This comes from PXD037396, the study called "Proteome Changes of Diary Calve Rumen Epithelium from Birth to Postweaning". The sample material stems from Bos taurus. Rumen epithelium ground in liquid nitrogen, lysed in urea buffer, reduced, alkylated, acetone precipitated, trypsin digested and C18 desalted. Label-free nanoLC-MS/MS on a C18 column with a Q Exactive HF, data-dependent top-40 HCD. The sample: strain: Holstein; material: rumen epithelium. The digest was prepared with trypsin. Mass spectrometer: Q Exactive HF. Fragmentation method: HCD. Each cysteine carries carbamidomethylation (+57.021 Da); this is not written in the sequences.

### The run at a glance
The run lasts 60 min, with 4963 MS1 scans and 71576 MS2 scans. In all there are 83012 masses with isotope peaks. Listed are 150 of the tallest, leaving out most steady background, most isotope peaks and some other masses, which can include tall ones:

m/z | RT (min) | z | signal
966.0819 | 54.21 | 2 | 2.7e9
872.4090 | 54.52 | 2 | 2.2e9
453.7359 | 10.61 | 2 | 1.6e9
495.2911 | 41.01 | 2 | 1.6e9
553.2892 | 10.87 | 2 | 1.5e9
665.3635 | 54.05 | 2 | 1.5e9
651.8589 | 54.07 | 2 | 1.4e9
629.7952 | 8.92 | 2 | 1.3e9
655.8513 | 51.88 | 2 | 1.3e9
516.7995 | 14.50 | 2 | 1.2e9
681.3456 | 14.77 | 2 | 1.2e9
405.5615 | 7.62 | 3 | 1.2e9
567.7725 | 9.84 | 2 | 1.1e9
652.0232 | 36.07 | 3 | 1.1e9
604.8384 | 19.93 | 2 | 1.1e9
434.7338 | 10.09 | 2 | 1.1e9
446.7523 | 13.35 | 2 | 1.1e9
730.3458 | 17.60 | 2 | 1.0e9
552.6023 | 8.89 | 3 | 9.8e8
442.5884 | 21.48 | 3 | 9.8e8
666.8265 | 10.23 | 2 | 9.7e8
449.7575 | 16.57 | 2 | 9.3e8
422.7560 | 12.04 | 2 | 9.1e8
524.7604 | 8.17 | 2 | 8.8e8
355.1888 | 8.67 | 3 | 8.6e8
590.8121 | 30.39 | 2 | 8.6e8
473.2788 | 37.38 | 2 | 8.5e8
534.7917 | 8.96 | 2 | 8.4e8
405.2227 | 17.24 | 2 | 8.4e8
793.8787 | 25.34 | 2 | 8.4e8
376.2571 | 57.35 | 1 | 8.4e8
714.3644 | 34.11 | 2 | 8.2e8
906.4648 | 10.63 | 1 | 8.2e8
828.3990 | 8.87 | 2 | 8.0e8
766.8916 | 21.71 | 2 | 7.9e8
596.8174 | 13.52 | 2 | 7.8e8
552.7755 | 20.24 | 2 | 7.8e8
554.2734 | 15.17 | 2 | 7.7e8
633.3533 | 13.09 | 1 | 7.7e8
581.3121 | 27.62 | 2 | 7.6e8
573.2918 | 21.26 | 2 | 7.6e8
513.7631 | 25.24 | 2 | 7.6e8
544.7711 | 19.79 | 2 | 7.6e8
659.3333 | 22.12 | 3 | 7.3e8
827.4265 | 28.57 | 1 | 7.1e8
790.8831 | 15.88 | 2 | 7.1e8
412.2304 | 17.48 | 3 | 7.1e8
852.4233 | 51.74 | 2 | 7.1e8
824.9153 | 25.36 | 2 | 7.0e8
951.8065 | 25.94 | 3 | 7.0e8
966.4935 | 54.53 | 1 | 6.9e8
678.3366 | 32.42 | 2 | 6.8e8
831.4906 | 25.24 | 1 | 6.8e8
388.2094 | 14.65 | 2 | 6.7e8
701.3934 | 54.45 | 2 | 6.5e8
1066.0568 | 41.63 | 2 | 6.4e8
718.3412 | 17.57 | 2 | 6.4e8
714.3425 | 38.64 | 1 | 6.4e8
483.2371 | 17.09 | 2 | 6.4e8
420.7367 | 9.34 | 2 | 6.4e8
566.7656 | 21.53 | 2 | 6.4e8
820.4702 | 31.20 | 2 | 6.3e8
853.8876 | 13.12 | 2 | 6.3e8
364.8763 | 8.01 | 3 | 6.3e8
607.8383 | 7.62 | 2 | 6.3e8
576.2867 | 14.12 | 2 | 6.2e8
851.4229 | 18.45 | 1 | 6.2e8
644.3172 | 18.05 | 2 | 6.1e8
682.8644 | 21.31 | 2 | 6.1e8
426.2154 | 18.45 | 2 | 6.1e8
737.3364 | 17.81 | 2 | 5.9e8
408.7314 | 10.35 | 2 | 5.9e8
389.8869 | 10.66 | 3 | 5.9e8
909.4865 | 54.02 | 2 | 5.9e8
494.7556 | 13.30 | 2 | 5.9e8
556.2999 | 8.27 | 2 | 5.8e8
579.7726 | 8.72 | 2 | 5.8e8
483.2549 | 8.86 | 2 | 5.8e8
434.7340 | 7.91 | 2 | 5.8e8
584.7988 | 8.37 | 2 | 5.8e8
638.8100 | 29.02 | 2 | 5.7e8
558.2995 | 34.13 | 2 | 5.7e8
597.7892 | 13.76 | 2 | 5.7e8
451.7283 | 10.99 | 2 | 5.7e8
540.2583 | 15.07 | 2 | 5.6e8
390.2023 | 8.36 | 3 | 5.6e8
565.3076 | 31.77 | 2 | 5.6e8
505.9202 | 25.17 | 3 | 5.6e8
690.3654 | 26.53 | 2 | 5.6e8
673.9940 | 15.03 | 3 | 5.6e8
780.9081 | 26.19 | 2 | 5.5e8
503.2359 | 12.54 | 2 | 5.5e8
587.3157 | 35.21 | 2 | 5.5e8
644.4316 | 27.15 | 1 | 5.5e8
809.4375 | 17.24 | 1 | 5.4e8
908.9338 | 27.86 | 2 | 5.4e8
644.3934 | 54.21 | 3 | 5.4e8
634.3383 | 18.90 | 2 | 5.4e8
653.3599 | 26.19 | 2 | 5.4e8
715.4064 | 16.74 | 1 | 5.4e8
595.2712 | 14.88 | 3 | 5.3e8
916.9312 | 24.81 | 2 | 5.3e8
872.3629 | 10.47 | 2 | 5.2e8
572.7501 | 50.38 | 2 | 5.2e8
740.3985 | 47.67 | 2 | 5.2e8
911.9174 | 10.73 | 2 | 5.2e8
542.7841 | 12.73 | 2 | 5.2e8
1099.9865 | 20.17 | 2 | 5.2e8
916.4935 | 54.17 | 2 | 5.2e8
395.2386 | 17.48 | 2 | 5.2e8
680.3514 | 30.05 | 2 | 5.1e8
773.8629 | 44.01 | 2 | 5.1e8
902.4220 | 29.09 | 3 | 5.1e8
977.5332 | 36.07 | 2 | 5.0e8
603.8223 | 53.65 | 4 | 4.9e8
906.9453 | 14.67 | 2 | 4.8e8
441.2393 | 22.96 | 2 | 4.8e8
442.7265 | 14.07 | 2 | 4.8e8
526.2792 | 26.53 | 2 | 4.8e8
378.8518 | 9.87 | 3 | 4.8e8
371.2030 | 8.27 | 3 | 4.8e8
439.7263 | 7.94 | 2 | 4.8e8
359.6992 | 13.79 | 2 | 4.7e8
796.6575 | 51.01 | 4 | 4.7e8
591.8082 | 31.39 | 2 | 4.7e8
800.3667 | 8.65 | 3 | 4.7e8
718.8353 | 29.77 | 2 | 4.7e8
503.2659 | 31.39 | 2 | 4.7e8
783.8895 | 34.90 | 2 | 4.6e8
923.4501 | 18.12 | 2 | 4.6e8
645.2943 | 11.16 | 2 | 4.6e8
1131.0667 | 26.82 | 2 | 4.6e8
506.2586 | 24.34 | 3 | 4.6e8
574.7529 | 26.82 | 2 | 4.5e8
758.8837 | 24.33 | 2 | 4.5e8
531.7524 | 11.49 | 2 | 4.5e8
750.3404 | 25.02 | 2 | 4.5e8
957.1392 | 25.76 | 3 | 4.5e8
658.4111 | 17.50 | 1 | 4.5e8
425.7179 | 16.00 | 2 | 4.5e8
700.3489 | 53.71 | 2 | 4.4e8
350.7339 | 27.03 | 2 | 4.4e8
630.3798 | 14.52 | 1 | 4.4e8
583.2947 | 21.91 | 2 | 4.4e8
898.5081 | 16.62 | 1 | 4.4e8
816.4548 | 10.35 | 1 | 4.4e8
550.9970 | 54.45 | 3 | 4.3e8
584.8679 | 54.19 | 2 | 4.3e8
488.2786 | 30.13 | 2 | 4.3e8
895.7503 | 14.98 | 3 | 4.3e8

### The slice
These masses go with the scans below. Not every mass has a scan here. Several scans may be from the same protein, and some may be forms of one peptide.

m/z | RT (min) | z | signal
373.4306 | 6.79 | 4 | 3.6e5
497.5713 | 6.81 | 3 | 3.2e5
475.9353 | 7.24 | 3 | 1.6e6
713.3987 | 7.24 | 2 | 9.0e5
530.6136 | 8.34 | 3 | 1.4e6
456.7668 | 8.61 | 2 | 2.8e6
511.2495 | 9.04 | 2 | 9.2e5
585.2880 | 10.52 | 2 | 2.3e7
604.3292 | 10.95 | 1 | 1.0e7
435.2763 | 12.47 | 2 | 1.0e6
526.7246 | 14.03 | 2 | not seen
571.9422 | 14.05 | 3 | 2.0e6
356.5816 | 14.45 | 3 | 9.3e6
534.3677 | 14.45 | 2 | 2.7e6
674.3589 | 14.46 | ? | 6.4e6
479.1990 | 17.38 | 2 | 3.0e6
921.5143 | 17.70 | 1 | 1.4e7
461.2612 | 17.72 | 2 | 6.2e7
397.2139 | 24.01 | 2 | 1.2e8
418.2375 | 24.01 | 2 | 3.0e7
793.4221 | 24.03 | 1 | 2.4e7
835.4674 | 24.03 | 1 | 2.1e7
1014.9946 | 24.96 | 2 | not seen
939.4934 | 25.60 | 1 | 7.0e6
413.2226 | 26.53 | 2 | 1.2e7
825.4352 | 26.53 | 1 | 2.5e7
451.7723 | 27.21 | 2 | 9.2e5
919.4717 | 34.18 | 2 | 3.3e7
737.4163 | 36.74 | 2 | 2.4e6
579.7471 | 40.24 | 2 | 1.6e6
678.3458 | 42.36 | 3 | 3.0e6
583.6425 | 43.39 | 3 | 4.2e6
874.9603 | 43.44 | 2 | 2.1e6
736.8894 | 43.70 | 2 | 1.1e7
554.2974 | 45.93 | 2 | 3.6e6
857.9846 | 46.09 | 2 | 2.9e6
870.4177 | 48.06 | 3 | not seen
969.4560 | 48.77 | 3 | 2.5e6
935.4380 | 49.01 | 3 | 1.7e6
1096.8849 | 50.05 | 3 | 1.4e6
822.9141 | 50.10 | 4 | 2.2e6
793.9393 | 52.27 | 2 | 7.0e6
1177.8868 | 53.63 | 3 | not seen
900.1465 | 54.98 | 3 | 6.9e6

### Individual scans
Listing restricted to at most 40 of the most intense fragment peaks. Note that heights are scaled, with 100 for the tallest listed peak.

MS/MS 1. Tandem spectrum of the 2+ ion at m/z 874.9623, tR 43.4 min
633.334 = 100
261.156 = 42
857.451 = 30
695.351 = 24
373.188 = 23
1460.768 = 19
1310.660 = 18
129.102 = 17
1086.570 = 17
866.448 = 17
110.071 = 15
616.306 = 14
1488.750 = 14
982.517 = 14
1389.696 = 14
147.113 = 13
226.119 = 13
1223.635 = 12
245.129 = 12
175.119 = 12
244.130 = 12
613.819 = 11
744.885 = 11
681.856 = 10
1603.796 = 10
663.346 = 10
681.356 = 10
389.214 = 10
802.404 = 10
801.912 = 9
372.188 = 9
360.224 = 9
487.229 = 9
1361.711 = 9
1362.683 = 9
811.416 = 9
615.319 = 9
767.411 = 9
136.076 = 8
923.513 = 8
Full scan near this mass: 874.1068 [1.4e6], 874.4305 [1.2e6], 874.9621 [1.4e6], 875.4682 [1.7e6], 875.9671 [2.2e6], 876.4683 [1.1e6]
Sequences that fit: {"[Gln->pyro-Glu]-QTLLSHYRPFYVNK": "99%"}
From: Tripartite motif-containing protein 29 (TRIM29, A0A3Q1MGC2)
Interpreted peaks:
261.156  y2
695.351  b11^2
1460.768  a12
1310.660  y10
129.102  y1-H2O
1086.570  y8
866.448  precursor-NH3^2
110.071  immonium H
1488.750  b12
982.517  b8
1389.696  b11
147.113  y1
1223.635  y9
245.129  internal PF
244.130  y2-NH3
613.819  b10^2
744.885  b12^2
663.346  b6
801.912  b13^2
360.224  y3
767.411  y6
136.076  immonium Y
923.513  y7

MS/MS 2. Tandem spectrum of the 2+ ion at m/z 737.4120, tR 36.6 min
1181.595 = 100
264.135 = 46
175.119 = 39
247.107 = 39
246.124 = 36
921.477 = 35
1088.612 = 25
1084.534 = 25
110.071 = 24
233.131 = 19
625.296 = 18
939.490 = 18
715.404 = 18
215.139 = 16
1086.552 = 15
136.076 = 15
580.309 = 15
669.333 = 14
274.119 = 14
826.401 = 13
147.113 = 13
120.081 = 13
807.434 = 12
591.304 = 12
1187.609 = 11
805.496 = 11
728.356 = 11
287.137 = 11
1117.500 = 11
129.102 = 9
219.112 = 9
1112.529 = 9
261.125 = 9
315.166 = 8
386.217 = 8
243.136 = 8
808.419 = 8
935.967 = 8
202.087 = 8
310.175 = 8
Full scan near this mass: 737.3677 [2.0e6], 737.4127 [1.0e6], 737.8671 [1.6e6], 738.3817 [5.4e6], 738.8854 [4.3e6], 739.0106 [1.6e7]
Sequences that fit: {"TQRPADVIFATVR": "90%"}
From: DNA replication licensing factor MCM7 (MCM7, Q3ZBH9)
Interpreted peaks:
175.119  y1
1088.612  y10
669.333  b6
120.081  immonium F
805.496  y7
386.217  b3

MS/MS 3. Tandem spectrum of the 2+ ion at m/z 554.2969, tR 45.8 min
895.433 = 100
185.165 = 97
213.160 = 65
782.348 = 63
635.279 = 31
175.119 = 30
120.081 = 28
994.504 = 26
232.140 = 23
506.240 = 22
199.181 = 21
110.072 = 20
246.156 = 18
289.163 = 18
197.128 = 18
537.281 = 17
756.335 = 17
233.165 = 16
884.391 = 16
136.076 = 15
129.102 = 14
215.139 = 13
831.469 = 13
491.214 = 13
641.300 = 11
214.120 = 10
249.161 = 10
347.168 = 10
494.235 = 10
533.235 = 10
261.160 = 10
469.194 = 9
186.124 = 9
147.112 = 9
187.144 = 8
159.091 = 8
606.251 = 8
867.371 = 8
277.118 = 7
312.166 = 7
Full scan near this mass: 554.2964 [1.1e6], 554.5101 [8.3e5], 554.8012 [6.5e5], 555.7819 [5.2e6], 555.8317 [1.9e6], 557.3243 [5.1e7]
Sequences that fit: {"IVLFEMEAR": "99%"}
From: Copine-3 (CPNE3, A5PJY9)
Interpreted peaks:
895.433  y7
185.165  a2
213.160  b2
782.348  y6
635.279  y5
175.119  y1
120.081  immonium F
994.504  y8
506.240  y4
246.156  y2
233.165  internal LF-CO
261.160  internal LF
277.118  internal FE

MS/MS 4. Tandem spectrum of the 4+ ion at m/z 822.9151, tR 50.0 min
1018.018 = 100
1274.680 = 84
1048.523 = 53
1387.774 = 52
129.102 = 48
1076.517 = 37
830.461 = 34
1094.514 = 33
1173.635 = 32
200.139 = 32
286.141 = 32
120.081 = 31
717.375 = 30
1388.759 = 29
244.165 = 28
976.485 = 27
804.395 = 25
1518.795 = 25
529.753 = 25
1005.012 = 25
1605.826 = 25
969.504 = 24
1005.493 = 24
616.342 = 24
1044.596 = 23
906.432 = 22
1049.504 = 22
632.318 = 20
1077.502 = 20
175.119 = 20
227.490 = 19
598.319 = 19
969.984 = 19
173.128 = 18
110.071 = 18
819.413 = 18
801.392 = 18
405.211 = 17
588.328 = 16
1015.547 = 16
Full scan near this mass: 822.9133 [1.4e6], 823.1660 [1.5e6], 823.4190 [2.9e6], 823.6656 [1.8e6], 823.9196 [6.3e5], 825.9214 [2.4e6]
Sequences that fit: {"KAPGFGGFGSSTVSGGSTTSMITETIIETDKPK": "99%"}
From: Coatomer subunit delta (ARCN1, P53619)
Interpreted peaks:
1274.680  y11
1048.523  y20^2
1387.774  y12
129.102  y1-H2O
1076.517  b12-H2O
830.461  y7
1094.514  b12
1173.635  y10
200.139  b2
120.081  immonium F
717.375  y6
244.165  y2
976.485  y18^2
1518.795  y13
1005.012  y19^2
1605.826  y14
1044.596  y9
906.432  b10
1049.504  b23-H2O^2
632.318  y17^3
1077.502  b12-NH3
819.413  b9
801.392  b9-H2O
588.328  y5

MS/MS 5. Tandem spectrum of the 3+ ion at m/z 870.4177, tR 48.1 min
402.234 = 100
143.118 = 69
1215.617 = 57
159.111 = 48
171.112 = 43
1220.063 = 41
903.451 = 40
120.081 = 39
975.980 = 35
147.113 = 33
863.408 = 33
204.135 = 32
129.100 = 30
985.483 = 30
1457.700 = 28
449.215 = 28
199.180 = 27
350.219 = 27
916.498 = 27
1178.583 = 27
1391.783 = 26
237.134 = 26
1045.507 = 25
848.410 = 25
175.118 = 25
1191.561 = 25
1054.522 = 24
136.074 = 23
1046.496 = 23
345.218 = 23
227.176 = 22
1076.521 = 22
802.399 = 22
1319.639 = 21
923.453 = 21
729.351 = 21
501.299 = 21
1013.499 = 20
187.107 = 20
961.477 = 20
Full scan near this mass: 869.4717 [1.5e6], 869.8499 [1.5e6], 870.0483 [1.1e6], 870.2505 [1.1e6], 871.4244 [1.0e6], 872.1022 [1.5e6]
Sequences that fit: {"AVN[Deamidated]GCGVSCSALLKDDITQAVACAK": "90%"}
From: Lysozyme C, tracheal isozyme (Q27996)
Interpreted peaks:
143.118  a2
171.112  b2
1220.063  y23^2
975.980  y18^2
147.113  y1
129.100  y1-H2O
449.215  y4
1045.507  y20-NH3^2
1191.561  y11
923.453  y17-H2O^2

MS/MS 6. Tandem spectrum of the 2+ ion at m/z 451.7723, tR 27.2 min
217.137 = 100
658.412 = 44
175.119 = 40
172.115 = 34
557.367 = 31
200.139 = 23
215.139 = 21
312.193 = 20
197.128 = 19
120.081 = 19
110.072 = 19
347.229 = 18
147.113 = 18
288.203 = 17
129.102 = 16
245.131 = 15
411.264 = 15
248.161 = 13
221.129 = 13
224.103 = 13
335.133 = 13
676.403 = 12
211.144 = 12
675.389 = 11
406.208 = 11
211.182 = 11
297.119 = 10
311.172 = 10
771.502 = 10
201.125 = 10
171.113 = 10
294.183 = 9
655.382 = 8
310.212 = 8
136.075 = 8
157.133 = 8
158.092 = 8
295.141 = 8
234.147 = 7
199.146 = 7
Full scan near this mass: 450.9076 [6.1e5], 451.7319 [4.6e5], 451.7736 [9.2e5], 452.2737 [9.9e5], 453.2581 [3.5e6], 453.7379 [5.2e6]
Sequences that fit: {"MITPLVTK": "99%"}
From: Guanidinoacetate N-methyltransferase (GAMT, Q2TBQ3)
Interpreted peaks:
217.137  a2
658.412  y6
557.367  y5
312.193  internal ITP
347.229  y3
147.113  y1
129.102  y1-H2O
245.131  b2
411.264  internal TPLV
248.161  y2
771.502  y7
294.183  internal ITP-H2O
655.382  b6
310.212  internal PLV

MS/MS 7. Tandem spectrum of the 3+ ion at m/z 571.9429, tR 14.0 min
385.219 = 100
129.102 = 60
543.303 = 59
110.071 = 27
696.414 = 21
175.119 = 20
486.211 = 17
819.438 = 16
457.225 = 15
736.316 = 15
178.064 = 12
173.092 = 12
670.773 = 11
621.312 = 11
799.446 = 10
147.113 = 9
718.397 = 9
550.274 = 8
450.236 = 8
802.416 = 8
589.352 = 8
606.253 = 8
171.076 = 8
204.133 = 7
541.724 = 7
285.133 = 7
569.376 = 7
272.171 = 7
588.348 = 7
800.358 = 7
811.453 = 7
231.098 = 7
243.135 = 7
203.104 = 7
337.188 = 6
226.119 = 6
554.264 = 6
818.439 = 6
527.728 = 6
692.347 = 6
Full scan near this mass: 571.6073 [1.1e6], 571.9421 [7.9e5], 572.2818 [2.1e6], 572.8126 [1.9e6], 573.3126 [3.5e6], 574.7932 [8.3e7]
Sequences that fit: {"LKSDEDQDRVHEEL with an M+1 precursor": "60%", "something else": "40%"}
From: Peptidyl-prolyl cis-trans isomerase FKBP10 (FKBP10, Q2HJ89), if the peptide is right
Interpreted peaks:
110.071  immonium H
736.316  y12^2
800.358  y13^2
243.135  y2-H2O

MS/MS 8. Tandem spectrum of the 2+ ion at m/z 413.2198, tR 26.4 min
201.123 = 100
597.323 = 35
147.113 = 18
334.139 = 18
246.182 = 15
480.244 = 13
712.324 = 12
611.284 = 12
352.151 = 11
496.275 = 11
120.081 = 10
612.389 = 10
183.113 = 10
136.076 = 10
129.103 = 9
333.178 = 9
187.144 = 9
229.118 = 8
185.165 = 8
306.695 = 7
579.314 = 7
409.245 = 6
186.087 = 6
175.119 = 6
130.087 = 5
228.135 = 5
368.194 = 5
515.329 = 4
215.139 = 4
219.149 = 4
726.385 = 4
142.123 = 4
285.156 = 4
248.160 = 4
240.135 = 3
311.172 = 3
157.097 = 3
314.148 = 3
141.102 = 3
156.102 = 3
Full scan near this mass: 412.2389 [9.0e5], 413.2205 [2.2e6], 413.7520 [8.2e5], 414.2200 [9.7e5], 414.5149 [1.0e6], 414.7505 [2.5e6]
Sequences that fit: {"DLTSYVK": "98%"}
From: Lysozyme C, tracheal isozyme (Q27996)
Interpreted peaks:
201.123  a2
597.323  y5
147.113  y1
334.139  internal TSY-H2O
246.182  y2
352.151  internal TSY
496.275  y4
136.076  immonium Y
129.103  y1-H2O
187.144  internal LT-CO
229.118  b2
579.314  y5-H2O
409.245  y3
130.087  y1-NH3
215.139  internal LT

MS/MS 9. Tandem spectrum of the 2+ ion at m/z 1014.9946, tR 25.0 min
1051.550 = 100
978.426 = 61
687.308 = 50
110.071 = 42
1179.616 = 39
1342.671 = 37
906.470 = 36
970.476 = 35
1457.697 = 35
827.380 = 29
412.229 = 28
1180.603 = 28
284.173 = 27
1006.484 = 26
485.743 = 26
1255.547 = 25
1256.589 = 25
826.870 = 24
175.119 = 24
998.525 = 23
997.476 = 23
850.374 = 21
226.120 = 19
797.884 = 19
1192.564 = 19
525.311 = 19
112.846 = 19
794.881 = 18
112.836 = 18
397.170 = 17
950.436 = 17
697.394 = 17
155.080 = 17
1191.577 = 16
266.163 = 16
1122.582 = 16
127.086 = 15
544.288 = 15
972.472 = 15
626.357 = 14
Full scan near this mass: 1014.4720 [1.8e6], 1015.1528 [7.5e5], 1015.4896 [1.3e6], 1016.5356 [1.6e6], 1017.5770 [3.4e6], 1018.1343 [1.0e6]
Sequences that fit: {"LFSSHDYGAPQEATLGAHK": "99%"}
From: Peptidyl-prolyl cis-trans isomerase FKBP10 (FKBP10, Q2HJ89)
Interpreted peaks:
1051.550  y10
978.426  b9
687.308  b6
110.071  immonium H
1179.616  y12
1342.671  y13
1457.697  y14
412.229  y4
284.173  y2
1006.484  precursor-NH3^2
850.374  b7
797.884  y15^2
525.311  y5
950.436  a9
697.394  y7
266.163  y2-H2O
1122.582  y11
626.357  y6

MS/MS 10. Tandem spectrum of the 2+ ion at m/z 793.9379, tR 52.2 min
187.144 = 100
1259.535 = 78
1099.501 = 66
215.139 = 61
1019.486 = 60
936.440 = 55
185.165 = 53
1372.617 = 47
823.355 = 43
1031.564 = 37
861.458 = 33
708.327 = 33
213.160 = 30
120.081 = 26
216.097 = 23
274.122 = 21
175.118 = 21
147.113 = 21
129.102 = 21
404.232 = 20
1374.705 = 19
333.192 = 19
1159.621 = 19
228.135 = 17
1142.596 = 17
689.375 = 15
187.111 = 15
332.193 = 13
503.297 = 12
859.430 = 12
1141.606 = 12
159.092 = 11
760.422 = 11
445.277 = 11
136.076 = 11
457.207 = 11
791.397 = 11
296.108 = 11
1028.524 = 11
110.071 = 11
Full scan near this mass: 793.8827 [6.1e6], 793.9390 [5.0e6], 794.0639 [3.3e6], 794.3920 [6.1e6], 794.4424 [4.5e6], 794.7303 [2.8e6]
Sequences that fit: {"IVSQQGITAWVAWK": "50%", "IVSQQGLTAWVAWK": "50%"}
The sequence fits with Ile and with Leu.
From: Lysozyme C, tracheal isozyme (Q27996)
Interpreted peaks, assuming the first:
185.165  a2
1031.564  y9
861.458  y7
213.160  b2
147.113  y1
129.102  y1-H2O
404.232  y3
1374.705  y12
333.192  y2
1159.621  y10
1142.596  y10-NH3
689.375  y5
503.297  y4
1141.606  y10-H2O
159.092  immonium W
760.422  y6
Further peaks fit a co-eluting peptide: TIICYIDEQFER (2+), giving y1 175.118, b2 215.139, y5 708.327, y6 823.355, y7 936.440, y8 1099.501, y9 1259.535, y10 1372.617

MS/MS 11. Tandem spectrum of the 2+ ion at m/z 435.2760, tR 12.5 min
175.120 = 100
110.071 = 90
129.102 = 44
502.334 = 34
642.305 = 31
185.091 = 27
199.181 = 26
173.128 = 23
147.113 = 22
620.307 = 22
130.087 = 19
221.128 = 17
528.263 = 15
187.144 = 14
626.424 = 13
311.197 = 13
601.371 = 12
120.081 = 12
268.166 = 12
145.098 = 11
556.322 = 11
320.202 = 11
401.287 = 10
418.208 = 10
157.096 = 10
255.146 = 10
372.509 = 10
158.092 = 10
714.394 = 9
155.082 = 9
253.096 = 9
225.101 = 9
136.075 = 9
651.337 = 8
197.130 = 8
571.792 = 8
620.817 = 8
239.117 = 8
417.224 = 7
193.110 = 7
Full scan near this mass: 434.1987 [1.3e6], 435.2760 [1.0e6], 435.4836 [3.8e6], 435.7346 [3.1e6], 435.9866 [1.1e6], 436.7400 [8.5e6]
Sequences that fit: {"KDPVAIVK": "90%"}
From: Large ribosomal subunit protein uL13m (MRPL13, Q3SYS1)
Interpreted peaks:
129.102  y1-H2O
147.113  y1
130.087  y1-NH3
626.424  y6

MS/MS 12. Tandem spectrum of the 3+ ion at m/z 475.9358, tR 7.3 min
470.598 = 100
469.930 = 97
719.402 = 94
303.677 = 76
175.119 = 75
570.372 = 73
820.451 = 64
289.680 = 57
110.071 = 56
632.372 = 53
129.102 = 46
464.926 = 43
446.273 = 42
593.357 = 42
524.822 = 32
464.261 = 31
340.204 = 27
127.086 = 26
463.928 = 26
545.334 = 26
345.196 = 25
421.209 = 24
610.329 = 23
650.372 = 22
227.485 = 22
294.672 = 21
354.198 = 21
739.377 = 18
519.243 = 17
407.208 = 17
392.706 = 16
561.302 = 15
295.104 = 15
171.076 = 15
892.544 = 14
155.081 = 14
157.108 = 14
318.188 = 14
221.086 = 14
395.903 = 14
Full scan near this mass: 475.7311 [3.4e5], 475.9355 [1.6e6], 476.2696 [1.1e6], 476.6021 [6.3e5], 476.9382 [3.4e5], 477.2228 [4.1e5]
Sequences that fit: {"RKPSHTSSVSIAR": "99%"}
From: Echinoderm microtubule-associated protein-like 4 (EML4, A0AAA9S0H3)
Interpreted peaks:
469.930  precursor-H2O^3
719.402  y7
303.677  b5^2
175.119  y1
820.451  y8
110.071  immonium H
632.372  y6
446.273  y4
545.334  y5
345.196  b6-H2O^2
294.672  b5-H2O^2
354.198  b6^2
157.108  y1-H2O

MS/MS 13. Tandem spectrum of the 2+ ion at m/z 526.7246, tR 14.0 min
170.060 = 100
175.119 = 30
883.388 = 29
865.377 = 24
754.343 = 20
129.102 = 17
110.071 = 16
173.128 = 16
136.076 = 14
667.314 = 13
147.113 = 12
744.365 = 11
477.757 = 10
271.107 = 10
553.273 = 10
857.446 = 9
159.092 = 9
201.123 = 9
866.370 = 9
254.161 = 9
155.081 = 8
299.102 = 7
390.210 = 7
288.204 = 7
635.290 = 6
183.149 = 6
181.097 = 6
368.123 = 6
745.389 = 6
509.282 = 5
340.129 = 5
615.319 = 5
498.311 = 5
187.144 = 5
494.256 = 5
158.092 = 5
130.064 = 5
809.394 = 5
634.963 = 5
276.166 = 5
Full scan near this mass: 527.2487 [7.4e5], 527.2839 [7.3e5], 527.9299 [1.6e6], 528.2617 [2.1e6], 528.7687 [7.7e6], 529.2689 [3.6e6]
Sequences that fit: no reliable match

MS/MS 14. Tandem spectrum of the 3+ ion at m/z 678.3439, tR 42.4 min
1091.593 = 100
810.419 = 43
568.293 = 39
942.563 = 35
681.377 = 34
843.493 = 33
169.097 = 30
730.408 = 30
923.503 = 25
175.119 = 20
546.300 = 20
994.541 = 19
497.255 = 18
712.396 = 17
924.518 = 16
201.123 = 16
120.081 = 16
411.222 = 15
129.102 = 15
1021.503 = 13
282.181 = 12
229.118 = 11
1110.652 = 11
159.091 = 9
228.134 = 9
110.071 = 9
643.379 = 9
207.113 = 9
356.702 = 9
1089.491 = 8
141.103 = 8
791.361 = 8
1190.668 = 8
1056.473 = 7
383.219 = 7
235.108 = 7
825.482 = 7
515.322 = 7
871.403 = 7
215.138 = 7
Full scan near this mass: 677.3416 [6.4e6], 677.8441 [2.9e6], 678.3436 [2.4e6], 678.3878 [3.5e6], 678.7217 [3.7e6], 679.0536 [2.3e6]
Sequences that fit: {"VELNISCDNLLDKDIGSK": "60%", "SIIQEVARDYRDQFHR": "5%", "something else": "35%"}
The evidence is split between these peptides.
From: Copine-3 (CPNE3, A5PJY9), if the peptide is right
Interpreted peaks, assuming the first:
201.123  a2
129.102  y1-H2O
229.118  b2

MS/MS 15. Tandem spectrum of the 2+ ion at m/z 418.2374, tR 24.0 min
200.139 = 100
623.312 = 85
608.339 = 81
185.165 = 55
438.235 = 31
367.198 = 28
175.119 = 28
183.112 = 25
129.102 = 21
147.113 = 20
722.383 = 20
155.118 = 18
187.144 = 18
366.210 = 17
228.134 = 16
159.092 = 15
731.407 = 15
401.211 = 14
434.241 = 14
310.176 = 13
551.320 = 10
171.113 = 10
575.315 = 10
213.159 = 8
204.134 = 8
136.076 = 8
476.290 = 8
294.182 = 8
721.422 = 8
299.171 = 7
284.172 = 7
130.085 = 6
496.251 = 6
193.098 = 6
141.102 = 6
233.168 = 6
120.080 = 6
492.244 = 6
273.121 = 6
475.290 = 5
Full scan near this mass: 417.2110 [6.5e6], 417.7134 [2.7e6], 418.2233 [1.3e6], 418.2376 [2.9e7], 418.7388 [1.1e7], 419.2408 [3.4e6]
Sequences that fit: {"NLGLAGYK": "99%"}
From: Lysozyme C, tracheal isozyme (Q27996)
Interpreted peaks:
200.139  a2
608.339  y6
438.235  y4
367.198  y3
129.102  y1-H2O
147.113  y1
228.134  b2
310.176  y2
551.320  y5
171.113  internal LG
136.076  immonium Y
721.422  y7
299.171  internal GLAG
130.085  y1-NH3

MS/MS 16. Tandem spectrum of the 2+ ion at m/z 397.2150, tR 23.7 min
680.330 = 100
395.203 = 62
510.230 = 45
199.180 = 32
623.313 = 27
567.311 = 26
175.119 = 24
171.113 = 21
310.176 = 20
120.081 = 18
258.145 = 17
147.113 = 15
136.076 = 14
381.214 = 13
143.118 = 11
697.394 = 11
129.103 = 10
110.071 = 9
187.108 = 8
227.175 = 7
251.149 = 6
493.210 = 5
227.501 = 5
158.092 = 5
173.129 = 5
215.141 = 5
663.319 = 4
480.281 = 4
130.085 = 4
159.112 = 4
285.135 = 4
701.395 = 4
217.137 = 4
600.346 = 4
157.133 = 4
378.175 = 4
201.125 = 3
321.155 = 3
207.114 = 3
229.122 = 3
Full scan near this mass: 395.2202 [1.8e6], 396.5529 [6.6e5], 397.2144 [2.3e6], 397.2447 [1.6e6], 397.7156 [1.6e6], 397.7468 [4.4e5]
Sequences that fit: {"LGLDGYR": "99%"}
From: Lysozyme C, milk isozyme (Q6B411)
Interpreted peaks:
680.330  y6
395.203  y3
510.230  y4
623.313  y5
175.119  y1
171.113  b2
136.076  immonium Y
381.214  b4-H2O
143.118  a2
158.092  y1-NH3
378.175  y3-NH3
321.155  y2-NH3

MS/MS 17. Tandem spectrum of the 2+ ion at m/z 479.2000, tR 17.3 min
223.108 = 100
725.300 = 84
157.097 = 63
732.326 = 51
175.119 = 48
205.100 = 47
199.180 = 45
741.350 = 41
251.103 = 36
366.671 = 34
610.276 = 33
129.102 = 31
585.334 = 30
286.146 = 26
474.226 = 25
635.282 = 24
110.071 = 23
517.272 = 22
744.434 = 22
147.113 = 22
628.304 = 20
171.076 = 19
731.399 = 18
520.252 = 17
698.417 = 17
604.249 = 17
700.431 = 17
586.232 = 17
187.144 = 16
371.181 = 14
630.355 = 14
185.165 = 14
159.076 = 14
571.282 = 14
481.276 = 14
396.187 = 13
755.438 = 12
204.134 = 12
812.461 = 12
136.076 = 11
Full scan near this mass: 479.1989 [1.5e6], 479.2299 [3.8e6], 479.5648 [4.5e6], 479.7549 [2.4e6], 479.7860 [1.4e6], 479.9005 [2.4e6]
Sequences that fit: {"TMDFCQR": "98%"}
From: Cadherin-1 (CDH1, Q6R8F2)
Interpreted peaks:
725.300  y5
175.119  y1
205.100  a2
610.276  y4
286.146  y2-NH3

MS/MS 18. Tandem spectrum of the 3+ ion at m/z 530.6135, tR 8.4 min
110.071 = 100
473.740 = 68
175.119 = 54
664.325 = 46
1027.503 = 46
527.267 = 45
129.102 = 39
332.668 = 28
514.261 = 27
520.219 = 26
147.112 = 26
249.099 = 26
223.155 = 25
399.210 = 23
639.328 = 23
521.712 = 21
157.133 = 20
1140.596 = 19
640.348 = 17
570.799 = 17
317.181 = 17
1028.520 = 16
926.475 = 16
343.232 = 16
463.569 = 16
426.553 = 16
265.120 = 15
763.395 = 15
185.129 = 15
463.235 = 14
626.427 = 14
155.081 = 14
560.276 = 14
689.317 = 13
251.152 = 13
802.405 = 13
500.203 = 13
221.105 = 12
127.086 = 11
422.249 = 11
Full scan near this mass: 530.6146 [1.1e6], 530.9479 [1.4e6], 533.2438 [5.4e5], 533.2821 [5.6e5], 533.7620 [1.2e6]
Sequences that fit: {"LAQHITYVHQHSR": "99%"}
From: DNA replication licensing factor MCM7 (MCM7, Q3ZBH9)
Interpreted peaks:
110.071  immonium H
175.119  y1
664.325  y5
1027.503  y8
527.267  y4
332.668  y5^2
514.261  y8^2
223.155  internal HI-CO
399.210  y3
639.328  y10^2
157.133  a2
1140.596  y9
570.799  y9^2
426.553  y10^3
265.120  internal TY
763.395  y6
185.129  b2
251.152  internal HI

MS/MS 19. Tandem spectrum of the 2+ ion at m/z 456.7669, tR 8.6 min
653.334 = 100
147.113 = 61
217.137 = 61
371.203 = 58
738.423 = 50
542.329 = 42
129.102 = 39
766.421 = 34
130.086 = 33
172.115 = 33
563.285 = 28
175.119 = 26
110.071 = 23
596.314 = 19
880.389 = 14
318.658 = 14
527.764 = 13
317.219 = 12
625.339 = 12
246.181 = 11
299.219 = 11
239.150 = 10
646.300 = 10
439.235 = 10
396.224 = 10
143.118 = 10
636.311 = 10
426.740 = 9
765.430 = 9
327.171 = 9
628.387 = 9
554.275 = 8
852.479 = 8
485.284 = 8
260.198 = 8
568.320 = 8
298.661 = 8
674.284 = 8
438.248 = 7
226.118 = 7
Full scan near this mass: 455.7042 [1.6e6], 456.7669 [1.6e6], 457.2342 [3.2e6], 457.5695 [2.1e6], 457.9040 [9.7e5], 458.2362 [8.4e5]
Sequences that fit: {"VRDPQGIK": "95%"}
From: Lysozyme C, milk isozyme (Q6B411)
Interpreted peaks:
653.334  b6
147.113  y1
371.203  b3
738.423  a7
542.329  y5
129.102  y1-H2O
766.421  b7
130.086  y1-NH3
596.314  b5
318.658  b6-NH3^2
317.219  y3
625.339  a6
239.150  b2-NH3
396.224  internal PQGI
636.311  b6-NH3
327.171  b6^2
260.198  y2
568.320  a5
298.661  b5^2
226.118  b4-NH3^2

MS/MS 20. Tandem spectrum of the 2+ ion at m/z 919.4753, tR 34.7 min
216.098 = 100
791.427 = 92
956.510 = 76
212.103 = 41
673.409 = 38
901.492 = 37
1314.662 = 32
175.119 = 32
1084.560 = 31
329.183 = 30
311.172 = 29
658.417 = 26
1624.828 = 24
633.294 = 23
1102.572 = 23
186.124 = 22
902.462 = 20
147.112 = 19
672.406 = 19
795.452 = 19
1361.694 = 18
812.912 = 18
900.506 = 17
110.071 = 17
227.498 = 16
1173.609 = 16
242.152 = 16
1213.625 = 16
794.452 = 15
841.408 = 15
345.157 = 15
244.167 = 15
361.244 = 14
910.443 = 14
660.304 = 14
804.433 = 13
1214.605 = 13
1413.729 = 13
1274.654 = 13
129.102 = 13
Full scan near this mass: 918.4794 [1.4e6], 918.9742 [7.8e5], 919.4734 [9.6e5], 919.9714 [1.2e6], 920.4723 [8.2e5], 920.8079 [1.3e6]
Sequences that fit: {"NVPNVTEQPLISAGENR": "99%"}
From: Grainyhead like transcription factor 1 (GRHL1, F6QUX2)
Interpreted peaks:
956.510  y9
1314.662  y12
175.119  y1
1084.560  y10
311.172  b3
1624.828  y15
633.294  y6
186.124  a2
812.912  y15^2
1213.625  y11
1413.729  y13
1274.654  b12-H2O
Further peaks fit a co-eluting peptide: SQIFSTASDNQPTVTIK (2+), giving y1 147.112, b2 216.098, b3 329.183, y3 361.244, y10 1102.572, y11 1173.609, y13 1361.694

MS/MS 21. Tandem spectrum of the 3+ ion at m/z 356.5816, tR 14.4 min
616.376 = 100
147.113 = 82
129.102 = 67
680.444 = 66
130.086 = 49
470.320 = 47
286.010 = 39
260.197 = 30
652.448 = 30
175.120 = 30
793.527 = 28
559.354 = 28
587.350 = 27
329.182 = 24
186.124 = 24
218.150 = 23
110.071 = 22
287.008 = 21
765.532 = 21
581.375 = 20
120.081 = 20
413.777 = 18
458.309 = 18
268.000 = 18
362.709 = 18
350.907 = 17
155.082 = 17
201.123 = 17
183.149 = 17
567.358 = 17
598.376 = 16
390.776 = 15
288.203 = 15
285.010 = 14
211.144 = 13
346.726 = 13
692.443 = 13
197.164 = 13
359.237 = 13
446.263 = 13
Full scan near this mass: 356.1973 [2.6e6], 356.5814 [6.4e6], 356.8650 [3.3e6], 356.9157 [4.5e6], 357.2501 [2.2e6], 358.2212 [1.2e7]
Sequences that fit: {"KLTRPLVLK": "99%"}
From: Copine-3 (CPNE3, A5PJY9)
Interpreted peaks:
147.113  y1
129.102  y1-H2O
130.086  y1-NH3
470.320  y8^2
260.197  y2
413.777  y7^2
350.907  precursor-NH3^3
346.726  b6-NH3^2
692.443  b6-NH3

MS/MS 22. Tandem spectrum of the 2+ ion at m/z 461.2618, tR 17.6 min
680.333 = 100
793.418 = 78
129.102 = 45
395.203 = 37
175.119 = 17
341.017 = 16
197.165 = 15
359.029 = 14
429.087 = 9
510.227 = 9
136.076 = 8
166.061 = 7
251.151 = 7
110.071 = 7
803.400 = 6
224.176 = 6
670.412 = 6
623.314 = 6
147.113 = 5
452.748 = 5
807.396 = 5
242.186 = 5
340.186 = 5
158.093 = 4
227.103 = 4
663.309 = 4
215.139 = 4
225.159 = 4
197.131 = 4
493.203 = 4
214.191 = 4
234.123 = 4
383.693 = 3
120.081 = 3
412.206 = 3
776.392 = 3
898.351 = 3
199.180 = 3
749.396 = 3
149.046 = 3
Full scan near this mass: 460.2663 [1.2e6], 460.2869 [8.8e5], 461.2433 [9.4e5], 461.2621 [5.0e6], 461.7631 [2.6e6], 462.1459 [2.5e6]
Against scan 16, this peptide measures about 128.09 Da heavier. Recurring here: that scan's y1, y3, y4, y5 and y6.
Sequences that fit: {"KLGLDGYR": "99%"}
From: Lysozyme C, milk isozyme (Q6B411)
Interpreted peaks:
680.333  y6
793.418  y7
395.203  y3
175.119  y1
510.227  y4
136.076  immonium Y
224.176  b2-H2O
623.314  y5
452.748  precursor-NH3^2
242.186  b2
158.093  y1-NH3
663.309  y6-NH3
225.159  b2-NH3
493.203  y4-NH3
214.191  a2
776.392  y7-NH3

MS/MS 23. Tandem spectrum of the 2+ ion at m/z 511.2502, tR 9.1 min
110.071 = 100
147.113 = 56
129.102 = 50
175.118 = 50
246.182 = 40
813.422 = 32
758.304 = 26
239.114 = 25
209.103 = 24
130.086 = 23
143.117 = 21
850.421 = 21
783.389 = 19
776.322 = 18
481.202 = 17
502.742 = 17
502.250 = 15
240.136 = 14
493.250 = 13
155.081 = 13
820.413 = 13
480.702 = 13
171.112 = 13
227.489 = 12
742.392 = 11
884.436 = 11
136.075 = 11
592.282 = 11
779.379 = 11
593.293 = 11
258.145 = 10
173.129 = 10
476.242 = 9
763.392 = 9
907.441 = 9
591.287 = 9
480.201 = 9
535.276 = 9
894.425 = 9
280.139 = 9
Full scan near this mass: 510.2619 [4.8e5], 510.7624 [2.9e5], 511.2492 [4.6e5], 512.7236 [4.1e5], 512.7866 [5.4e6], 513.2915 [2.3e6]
Sequences that fit: {"HTTFSSDVK": "99%"}
From: Dedicator of cytokinesis 9 (DOCK9, A0AAA9RS28)
Interpreted peaks:
110.071  immonium H
147.113  y1
129.102  y1-H2O
246.182  y2
758.304  b7-H2O
239.114  b2
130.086  y1-NH3
783.389  y7
776.322  b7
502.742  precursor-NH3^2
502.250  precursor-H2O^2
884.436  y8
535.276  y5

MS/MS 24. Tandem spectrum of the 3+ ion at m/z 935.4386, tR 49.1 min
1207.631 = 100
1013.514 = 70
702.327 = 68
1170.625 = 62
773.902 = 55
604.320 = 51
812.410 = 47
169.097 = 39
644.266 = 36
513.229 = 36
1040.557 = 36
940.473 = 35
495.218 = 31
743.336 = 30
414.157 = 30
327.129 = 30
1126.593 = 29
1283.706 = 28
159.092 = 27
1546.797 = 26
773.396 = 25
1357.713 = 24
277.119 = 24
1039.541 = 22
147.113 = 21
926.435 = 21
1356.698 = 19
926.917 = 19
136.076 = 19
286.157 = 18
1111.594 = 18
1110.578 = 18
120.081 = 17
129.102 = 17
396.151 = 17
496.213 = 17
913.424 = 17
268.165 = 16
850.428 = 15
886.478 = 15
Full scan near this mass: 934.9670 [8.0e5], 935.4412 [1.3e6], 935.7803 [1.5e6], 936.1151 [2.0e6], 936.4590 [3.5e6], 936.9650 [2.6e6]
Sequences that fit: {"VWEYSSTIQSSDDVPAVQGSSSFSLK": "90%"}
From: Tripartite motif-containing protein 29 (TRIM29, A0A3Q1MGC2)
Interpreted peaks:
1207.631  y12
604.320  y12^2
812.410  y8
940.473  y9
159.092  immonium W
1039.541  y10
147.113  y1
136.076  immonium Y
286.157  b2
1110.578  y11
120.081  immonium F
129.102  y1-H2O
268.165  internal VPA

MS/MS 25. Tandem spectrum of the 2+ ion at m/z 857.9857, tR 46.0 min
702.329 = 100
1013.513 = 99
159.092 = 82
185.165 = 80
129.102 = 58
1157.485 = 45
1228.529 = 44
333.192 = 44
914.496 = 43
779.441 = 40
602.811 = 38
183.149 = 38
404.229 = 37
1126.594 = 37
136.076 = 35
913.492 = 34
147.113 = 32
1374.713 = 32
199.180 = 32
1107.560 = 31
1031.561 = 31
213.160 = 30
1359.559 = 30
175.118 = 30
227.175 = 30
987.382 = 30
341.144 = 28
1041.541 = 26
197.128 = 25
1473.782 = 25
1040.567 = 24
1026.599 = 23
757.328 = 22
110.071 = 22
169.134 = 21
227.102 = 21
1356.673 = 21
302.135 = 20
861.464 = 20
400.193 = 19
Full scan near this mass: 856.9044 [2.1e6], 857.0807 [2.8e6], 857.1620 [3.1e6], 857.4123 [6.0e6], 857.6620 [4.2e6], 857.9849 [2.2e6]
Sequences that fit: {"KIVSQQGITAWVAWK": "50%", "KIVSQQGLTAWVAWK": "50%"}
The sequence fits with Ile and with Leu.
From: Lysozyme C, tracheal isozyme (Q27996)
Interpreted peaks, assuming the first:
159.092  immonium W
129.102  y1-H2O
333.192  y2
404.229  y3
147.113  y1
1374.713  y12
1031.561  y9
1473.782  y13
1026.599  b10
861.464  y7

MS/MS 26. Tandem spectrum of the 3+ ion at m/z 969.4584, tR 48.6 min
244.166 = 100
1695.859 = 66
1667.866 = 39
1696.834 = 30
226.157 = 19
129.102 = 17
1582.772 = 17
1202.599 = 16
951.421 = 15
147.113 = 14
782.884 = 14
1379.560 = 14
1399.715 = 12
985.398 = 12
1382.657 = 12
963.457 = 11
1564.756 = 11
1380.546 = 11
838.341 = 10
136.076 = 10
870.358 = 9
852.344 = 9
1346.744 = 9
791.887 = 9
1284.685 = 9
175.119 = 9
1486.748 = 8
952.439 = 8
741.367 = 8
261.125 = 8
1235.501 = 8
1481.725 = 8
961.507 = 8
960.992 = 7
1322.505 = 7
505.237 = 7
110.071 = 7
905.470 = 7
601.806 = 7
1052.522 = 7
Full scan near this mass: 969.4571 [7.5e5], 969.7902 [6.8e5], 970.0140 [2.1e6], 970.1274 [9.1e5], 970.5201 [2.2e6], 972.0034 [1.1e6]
Sequences that fit: {"RPIIQFVESVDDKGSSYFSMDSGEGR": "90%"}
From: Tripartite motif-containing protein 29 (TRIM29, A0A3Q1MGC2)
Interpreted peaks:
1379.560  y13
1399.715  b12
985.398  y9
963.457  precursor-H2O^3
838.341  y8
136.076  immonium Y
1284.685  b11
175.119  y1
1235.501  y11
505.237  y5

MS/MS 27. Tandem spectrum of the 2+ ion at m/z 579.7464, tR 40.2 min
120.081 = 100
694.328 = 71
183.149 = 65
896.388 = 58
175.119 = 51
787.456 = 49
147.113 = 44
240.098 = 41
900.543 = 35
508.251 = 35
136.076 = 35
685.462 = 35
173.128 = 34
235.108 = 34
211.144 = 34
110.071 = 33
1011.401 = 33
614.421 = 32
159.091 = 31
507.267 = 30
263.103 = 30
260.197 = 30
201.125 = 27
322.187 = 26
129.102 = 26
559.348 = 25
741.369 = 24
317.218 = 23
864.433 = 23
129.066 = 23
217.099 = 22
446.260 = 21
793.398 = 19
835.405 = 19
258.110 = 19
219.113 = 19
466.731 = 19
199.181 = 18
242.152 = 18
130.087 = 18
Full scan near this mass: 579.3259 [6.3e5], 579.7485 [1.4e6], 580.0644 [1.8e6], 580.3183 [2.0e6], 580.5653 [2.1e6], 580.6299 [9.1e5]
Sequences that fit: {"FDSDWGEFR": "99%"}
From: MHC class II antigen (BoLA-DRB3, Q8MGW7)
Interpreted peaks:
120.081  immonium F
694.328  y5
896.388  y7
175.119  y1
508.251  y4
235.108  a2
159.091  immonium W
263.103  b2
322.187  y2
Further peaks fit a co-eluting peptide: EQIDIIEGIK (2+), giving y1 147.113, b2 258.110, y2 260.197, y3 317.218, y4 446.260, y5 559.348, y7 787.456, y8 900.543

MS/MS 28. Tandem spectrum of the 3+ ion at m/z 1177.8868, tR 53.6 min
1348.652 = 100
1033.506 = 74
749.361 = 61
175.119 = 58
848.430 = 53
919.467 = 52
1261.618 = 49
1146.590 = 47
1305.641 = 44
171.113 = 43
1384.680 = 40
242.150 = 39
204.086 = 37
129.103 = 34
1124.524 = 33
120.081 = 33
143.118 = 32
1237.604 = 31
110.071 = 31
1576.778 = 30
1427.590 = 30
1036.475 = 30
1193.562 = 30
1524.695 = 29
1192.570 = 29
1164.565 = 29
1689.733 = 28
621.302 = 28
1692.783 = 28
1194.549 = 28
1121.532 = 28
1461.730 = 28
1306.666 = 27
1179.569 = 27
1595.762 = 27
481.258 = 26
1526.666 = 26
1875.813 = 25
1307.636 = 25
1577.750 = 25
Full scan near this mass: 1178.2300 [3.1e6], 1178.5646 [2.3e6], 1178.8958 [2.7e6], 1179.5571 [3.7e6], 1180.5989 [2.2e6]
Sequences that fit: {"GLATFCLDKDALKDEYDDLSDLNAVQMESVR": "99%"}
From: Membrane-associated progesterone receptor component 1 (PGRMC2, F6QJJ8)
Interpreted peaks:
1348.652  y12
1033.506  y9
749.361  y6
175.119  y1
848.430  y7
919.467  y8
1261.618  y11
1146.590  y10
1305.641  b12
171.113  b2
242.150  b3
120.081  immonium F
143.118  a2
1576.778  y14
1192.570  b11
1164.565  a11
621.302  y5
1121.532  b10
1461.730  y13

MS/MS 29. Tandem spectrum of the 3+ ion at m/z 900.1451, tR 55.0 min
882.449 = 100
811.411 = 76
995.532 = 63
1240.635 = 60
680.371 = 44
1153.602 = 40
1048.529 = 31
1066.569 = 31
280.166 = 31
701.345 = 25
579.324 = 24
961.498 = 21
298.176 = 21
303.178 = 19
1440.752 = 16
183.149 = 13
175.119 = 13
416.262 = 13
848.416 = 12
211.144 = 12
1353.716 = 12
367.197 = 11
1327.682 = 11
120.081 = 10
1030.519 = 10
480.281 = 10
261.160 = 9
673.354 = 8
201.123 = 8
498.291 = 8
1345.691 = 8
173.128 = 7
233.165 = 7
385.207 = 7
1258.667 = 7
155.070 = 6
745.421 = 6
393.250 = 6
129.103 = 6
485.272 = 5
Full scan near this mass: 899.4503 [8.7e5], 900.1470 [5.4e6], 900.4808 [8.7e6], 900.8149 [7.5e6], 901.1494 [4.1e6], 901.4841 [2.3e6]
Sequences that fit: {"SEKENIFLSPLSISSALAMTYLGAR": "75%", "something else": "25%"}
Interpreted peaks:
882.449  y8
811.411  y7
995.532  y9
1240.635  y12
680.371  y6
1153.602  y11
1048.529  b9
1066.569  y10
280.166  internal LSP-H2O
701.345  b6
579.324  y5
961.498  b8
298.176  internal LSP
303.178  y3
1440.752  y14
183.149  internal PL-CO
175.119  y1
416.262  y4
848.416  b7
211.144  internal PL
1353.716  y13
1327.682  b12-H2O
120.081  immonium F
1030.519  b9-H2O
261.160  internal IF
673.354  b12^2
201.123  internal LS
498.291  internal PLSIS
1345.691  b12
173.128  internal LS-CO
233.165  internal IF-CO
385.207  internal SPLS
1258.667  b11
485.272  internal KENI

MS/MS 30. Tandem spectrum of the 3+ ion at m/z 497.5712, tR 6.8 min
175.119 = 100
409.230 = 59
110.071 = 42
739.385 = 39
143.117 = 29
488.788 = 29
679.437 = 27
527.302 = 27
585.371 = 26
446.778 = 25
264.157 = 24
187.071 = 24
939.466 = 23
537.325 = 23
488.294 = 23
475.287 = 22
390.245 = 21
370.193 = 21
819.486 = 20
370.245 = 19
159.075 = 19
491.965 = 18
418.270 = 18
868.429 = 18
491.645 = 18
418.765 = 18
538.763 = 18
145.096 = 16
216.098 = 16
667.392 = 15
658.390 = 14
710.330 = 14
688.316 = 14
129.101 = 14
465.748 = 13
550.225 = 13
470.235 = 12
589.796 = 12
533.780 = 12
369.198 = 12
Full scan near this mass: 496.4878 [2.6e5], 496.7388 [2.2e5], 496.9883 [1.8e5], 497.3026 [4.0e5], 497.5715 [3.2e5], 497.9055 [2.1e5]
Sequences that fit: {"ADVEHAEPDHSKR": "99%"}
From: Grainyhead like transcription factor 1 (GRHL1, F6QUX2)
Interpreted peaks:
175.119  y1
110.071  immonium H
739.385  y6
527.302  y4
264.157  y4^2
187.071  b2
939.466  y8
390.245  y3
370.193  y6^2
159.075  a2
868.429  y7
538.763  y9^2
710.330  y12^2
470.235  y8^2

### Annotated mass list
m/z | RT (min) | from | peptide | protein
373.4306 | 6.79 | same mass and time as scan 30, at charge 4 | ADVEHAEPDHSKR | GRHL1
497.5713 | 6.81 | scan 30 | ADVEHAEPDHSKR | GRHL1
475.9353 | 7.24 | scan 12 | RKPSHTSSVSIAR | EML4
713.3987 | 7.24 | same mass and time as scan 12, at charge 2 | RKPSHTSSVSIAR | EML4
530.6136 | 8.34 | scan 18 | LAQHITYVHQHSR | MCM7
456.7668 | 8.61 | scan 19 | VRDPQGIK | Lysozyme C, milk isozyme (Q6B411)
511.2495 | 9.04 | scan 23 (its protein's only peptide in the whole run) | HTTFSSDVK | DOCK9 (rests on one peptide)
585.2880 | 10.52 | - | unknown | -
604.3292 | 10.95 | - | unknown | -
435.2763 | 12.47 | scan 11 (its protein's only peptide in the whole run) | KDPVAIVK | MRPL13 (rests on one peptide)
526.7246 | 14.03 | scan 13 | unknown | -
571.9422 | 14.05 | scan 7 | LKSDEDQDRVHEEL with an M+1 precursor (uncertain) | FKBP10, if the peptide is right
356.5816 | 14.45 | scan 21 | KLTRPLVLK | CPNE3
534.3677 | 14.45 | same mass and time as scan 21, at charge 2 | KLTRPLVLK | CPNE3
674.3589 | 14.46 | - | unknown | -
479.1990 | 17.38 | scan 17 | TMDFCQR | CDH1
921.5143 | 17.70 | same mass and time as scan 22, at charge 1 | KLGLDGYR | Lysozyme C, milk isozyme (Q6B411)
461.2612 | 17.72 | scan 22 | KLGLDGYR | Lysozyme C, milk isozyme (Q6B411)
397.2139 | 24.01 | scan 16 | LGLDGYR | Lysozyme C, milk isozyme (Q6B411)
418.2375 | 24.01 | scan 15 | NLGLAGYK | Lysozyme C, tracheal isozyme (Q27996)
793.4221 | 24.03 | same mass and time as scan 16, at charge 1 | LGLDGYR | Lysozyme C, milk isozyme (Q6B411)
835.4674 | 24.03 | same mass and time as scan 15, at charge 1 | NLGLAGYK | Lysozyme C, tracheal isozyme (Q27996)
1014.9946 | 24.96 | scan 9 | LFSSHDYGAPQEATLGAHK | FKBP10
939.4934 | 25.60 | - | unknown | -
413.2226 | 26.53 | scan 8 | DLTSYVK | Lysozyme C, tracheal isozyme (Q27996)
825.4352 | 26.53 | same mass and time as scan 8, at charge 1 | DLTSYVK | Lysozyme C, tracheal isozyme (Q27996)
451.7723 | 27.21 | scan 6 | MITPLVTK | GAMT
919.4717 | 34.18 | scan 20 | NVPNVTEQPLISAGENR | GRHL1
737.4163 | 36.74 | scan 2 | TQRPADVIFATVR | MCM7
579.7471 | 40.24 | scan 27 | FDSDWGEFR | BoLA-DRB3
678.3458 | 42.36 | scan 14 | VELNISCDNLLDKDIGSK (uncertain) | CPNE3, if the peptide is right
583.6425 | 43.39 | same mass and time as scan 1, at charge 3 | [Gln->pyro-Glu]-QTLLSHYRPFYVNK | TRIM29
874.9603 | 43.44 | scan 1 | [Gln->pyro-Glu]-QTLLSHYRPFYVNK | TRIM29
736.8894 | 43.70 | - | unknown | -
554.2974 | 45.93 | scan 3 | IVLFEMEAR | CPNE3
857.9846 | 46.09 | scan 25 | KIVSQQGITAWVAWK (I or L uncertain) | Lysozyme C, tracheal isozyme (Q27996)
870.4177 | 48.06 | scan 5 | AVN[Deamidated]GCGVSCSALLKDDITQAVACAK | Lysozyme C, tracheal isozyme (Q27996)
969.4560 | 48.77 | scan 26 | RPIIQFVESVDDKGSSYFSMDSGEGR | TRIM29
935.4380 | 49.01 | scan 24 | VWEYSSTIQSSDDVPAVQGSSSFSLK | TRIM29
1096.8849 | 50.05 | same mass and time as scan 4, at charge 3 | KAPGFGGFGSSTVSGGSTTSMITETIIETDKPK | ARCN1
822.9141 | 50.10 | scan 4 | KAPGFGGFGSSTVSGGSTTSMITETIIETDKPK | ARCN1
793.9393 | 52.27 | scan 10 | IVSQQGITAWVAWK (I or L uncertain) | Lysozyme C, tracheal isozyme (Q27996)
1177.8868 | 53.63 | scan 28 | GLATFCLDKDALKDEYDDLSDLNAVQMESVR | PGRMC2
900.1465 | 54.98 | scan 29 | SEKENIFLSPLSISSALAMTYLGAR (uncertain) | -

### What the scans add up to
- Scans 1, 24 and 26: 3 peptides of Tripartite motif-containing protein 29 (TRIM29, A0A3Q1MGC2). These scans cover residues 77-102, 513-538 and 594-607 of its 617 residues.
- Scans 2 and 18: 2 peptides of DNA replication licensing factor MCM7 (MCM7, Q3ZBH9). These scans cover residues 533-545 and 654-666 of its 719 residues.
- Scans 3 and 21: 2 peptides of Copine-3 (CPNE3, A5PJY9). These scans cover residues 110-118 and 140-148 of its 533 residues. Scan 14 may belong here too.
- Scans 5, 8, 10, 15 and 25: 5 peptides of Lysozyme C, tracheal isozyme (Q27996). These scans cover residues 32-39, 91-130 and 137-143 of its 147 residues.
- Scans 16, 19 and 22: 3 peptides of Lysozyme C, milk isozyme (Q6B411). These scans cover residues 32-39 and 118-125 of its 148 residues.
- Scans 20 and 30: 2 peptides of Grainyhead like transcription factor 1 (GRHL1, F6QUX2). These scans cover residues 148-177 of its 696 residues.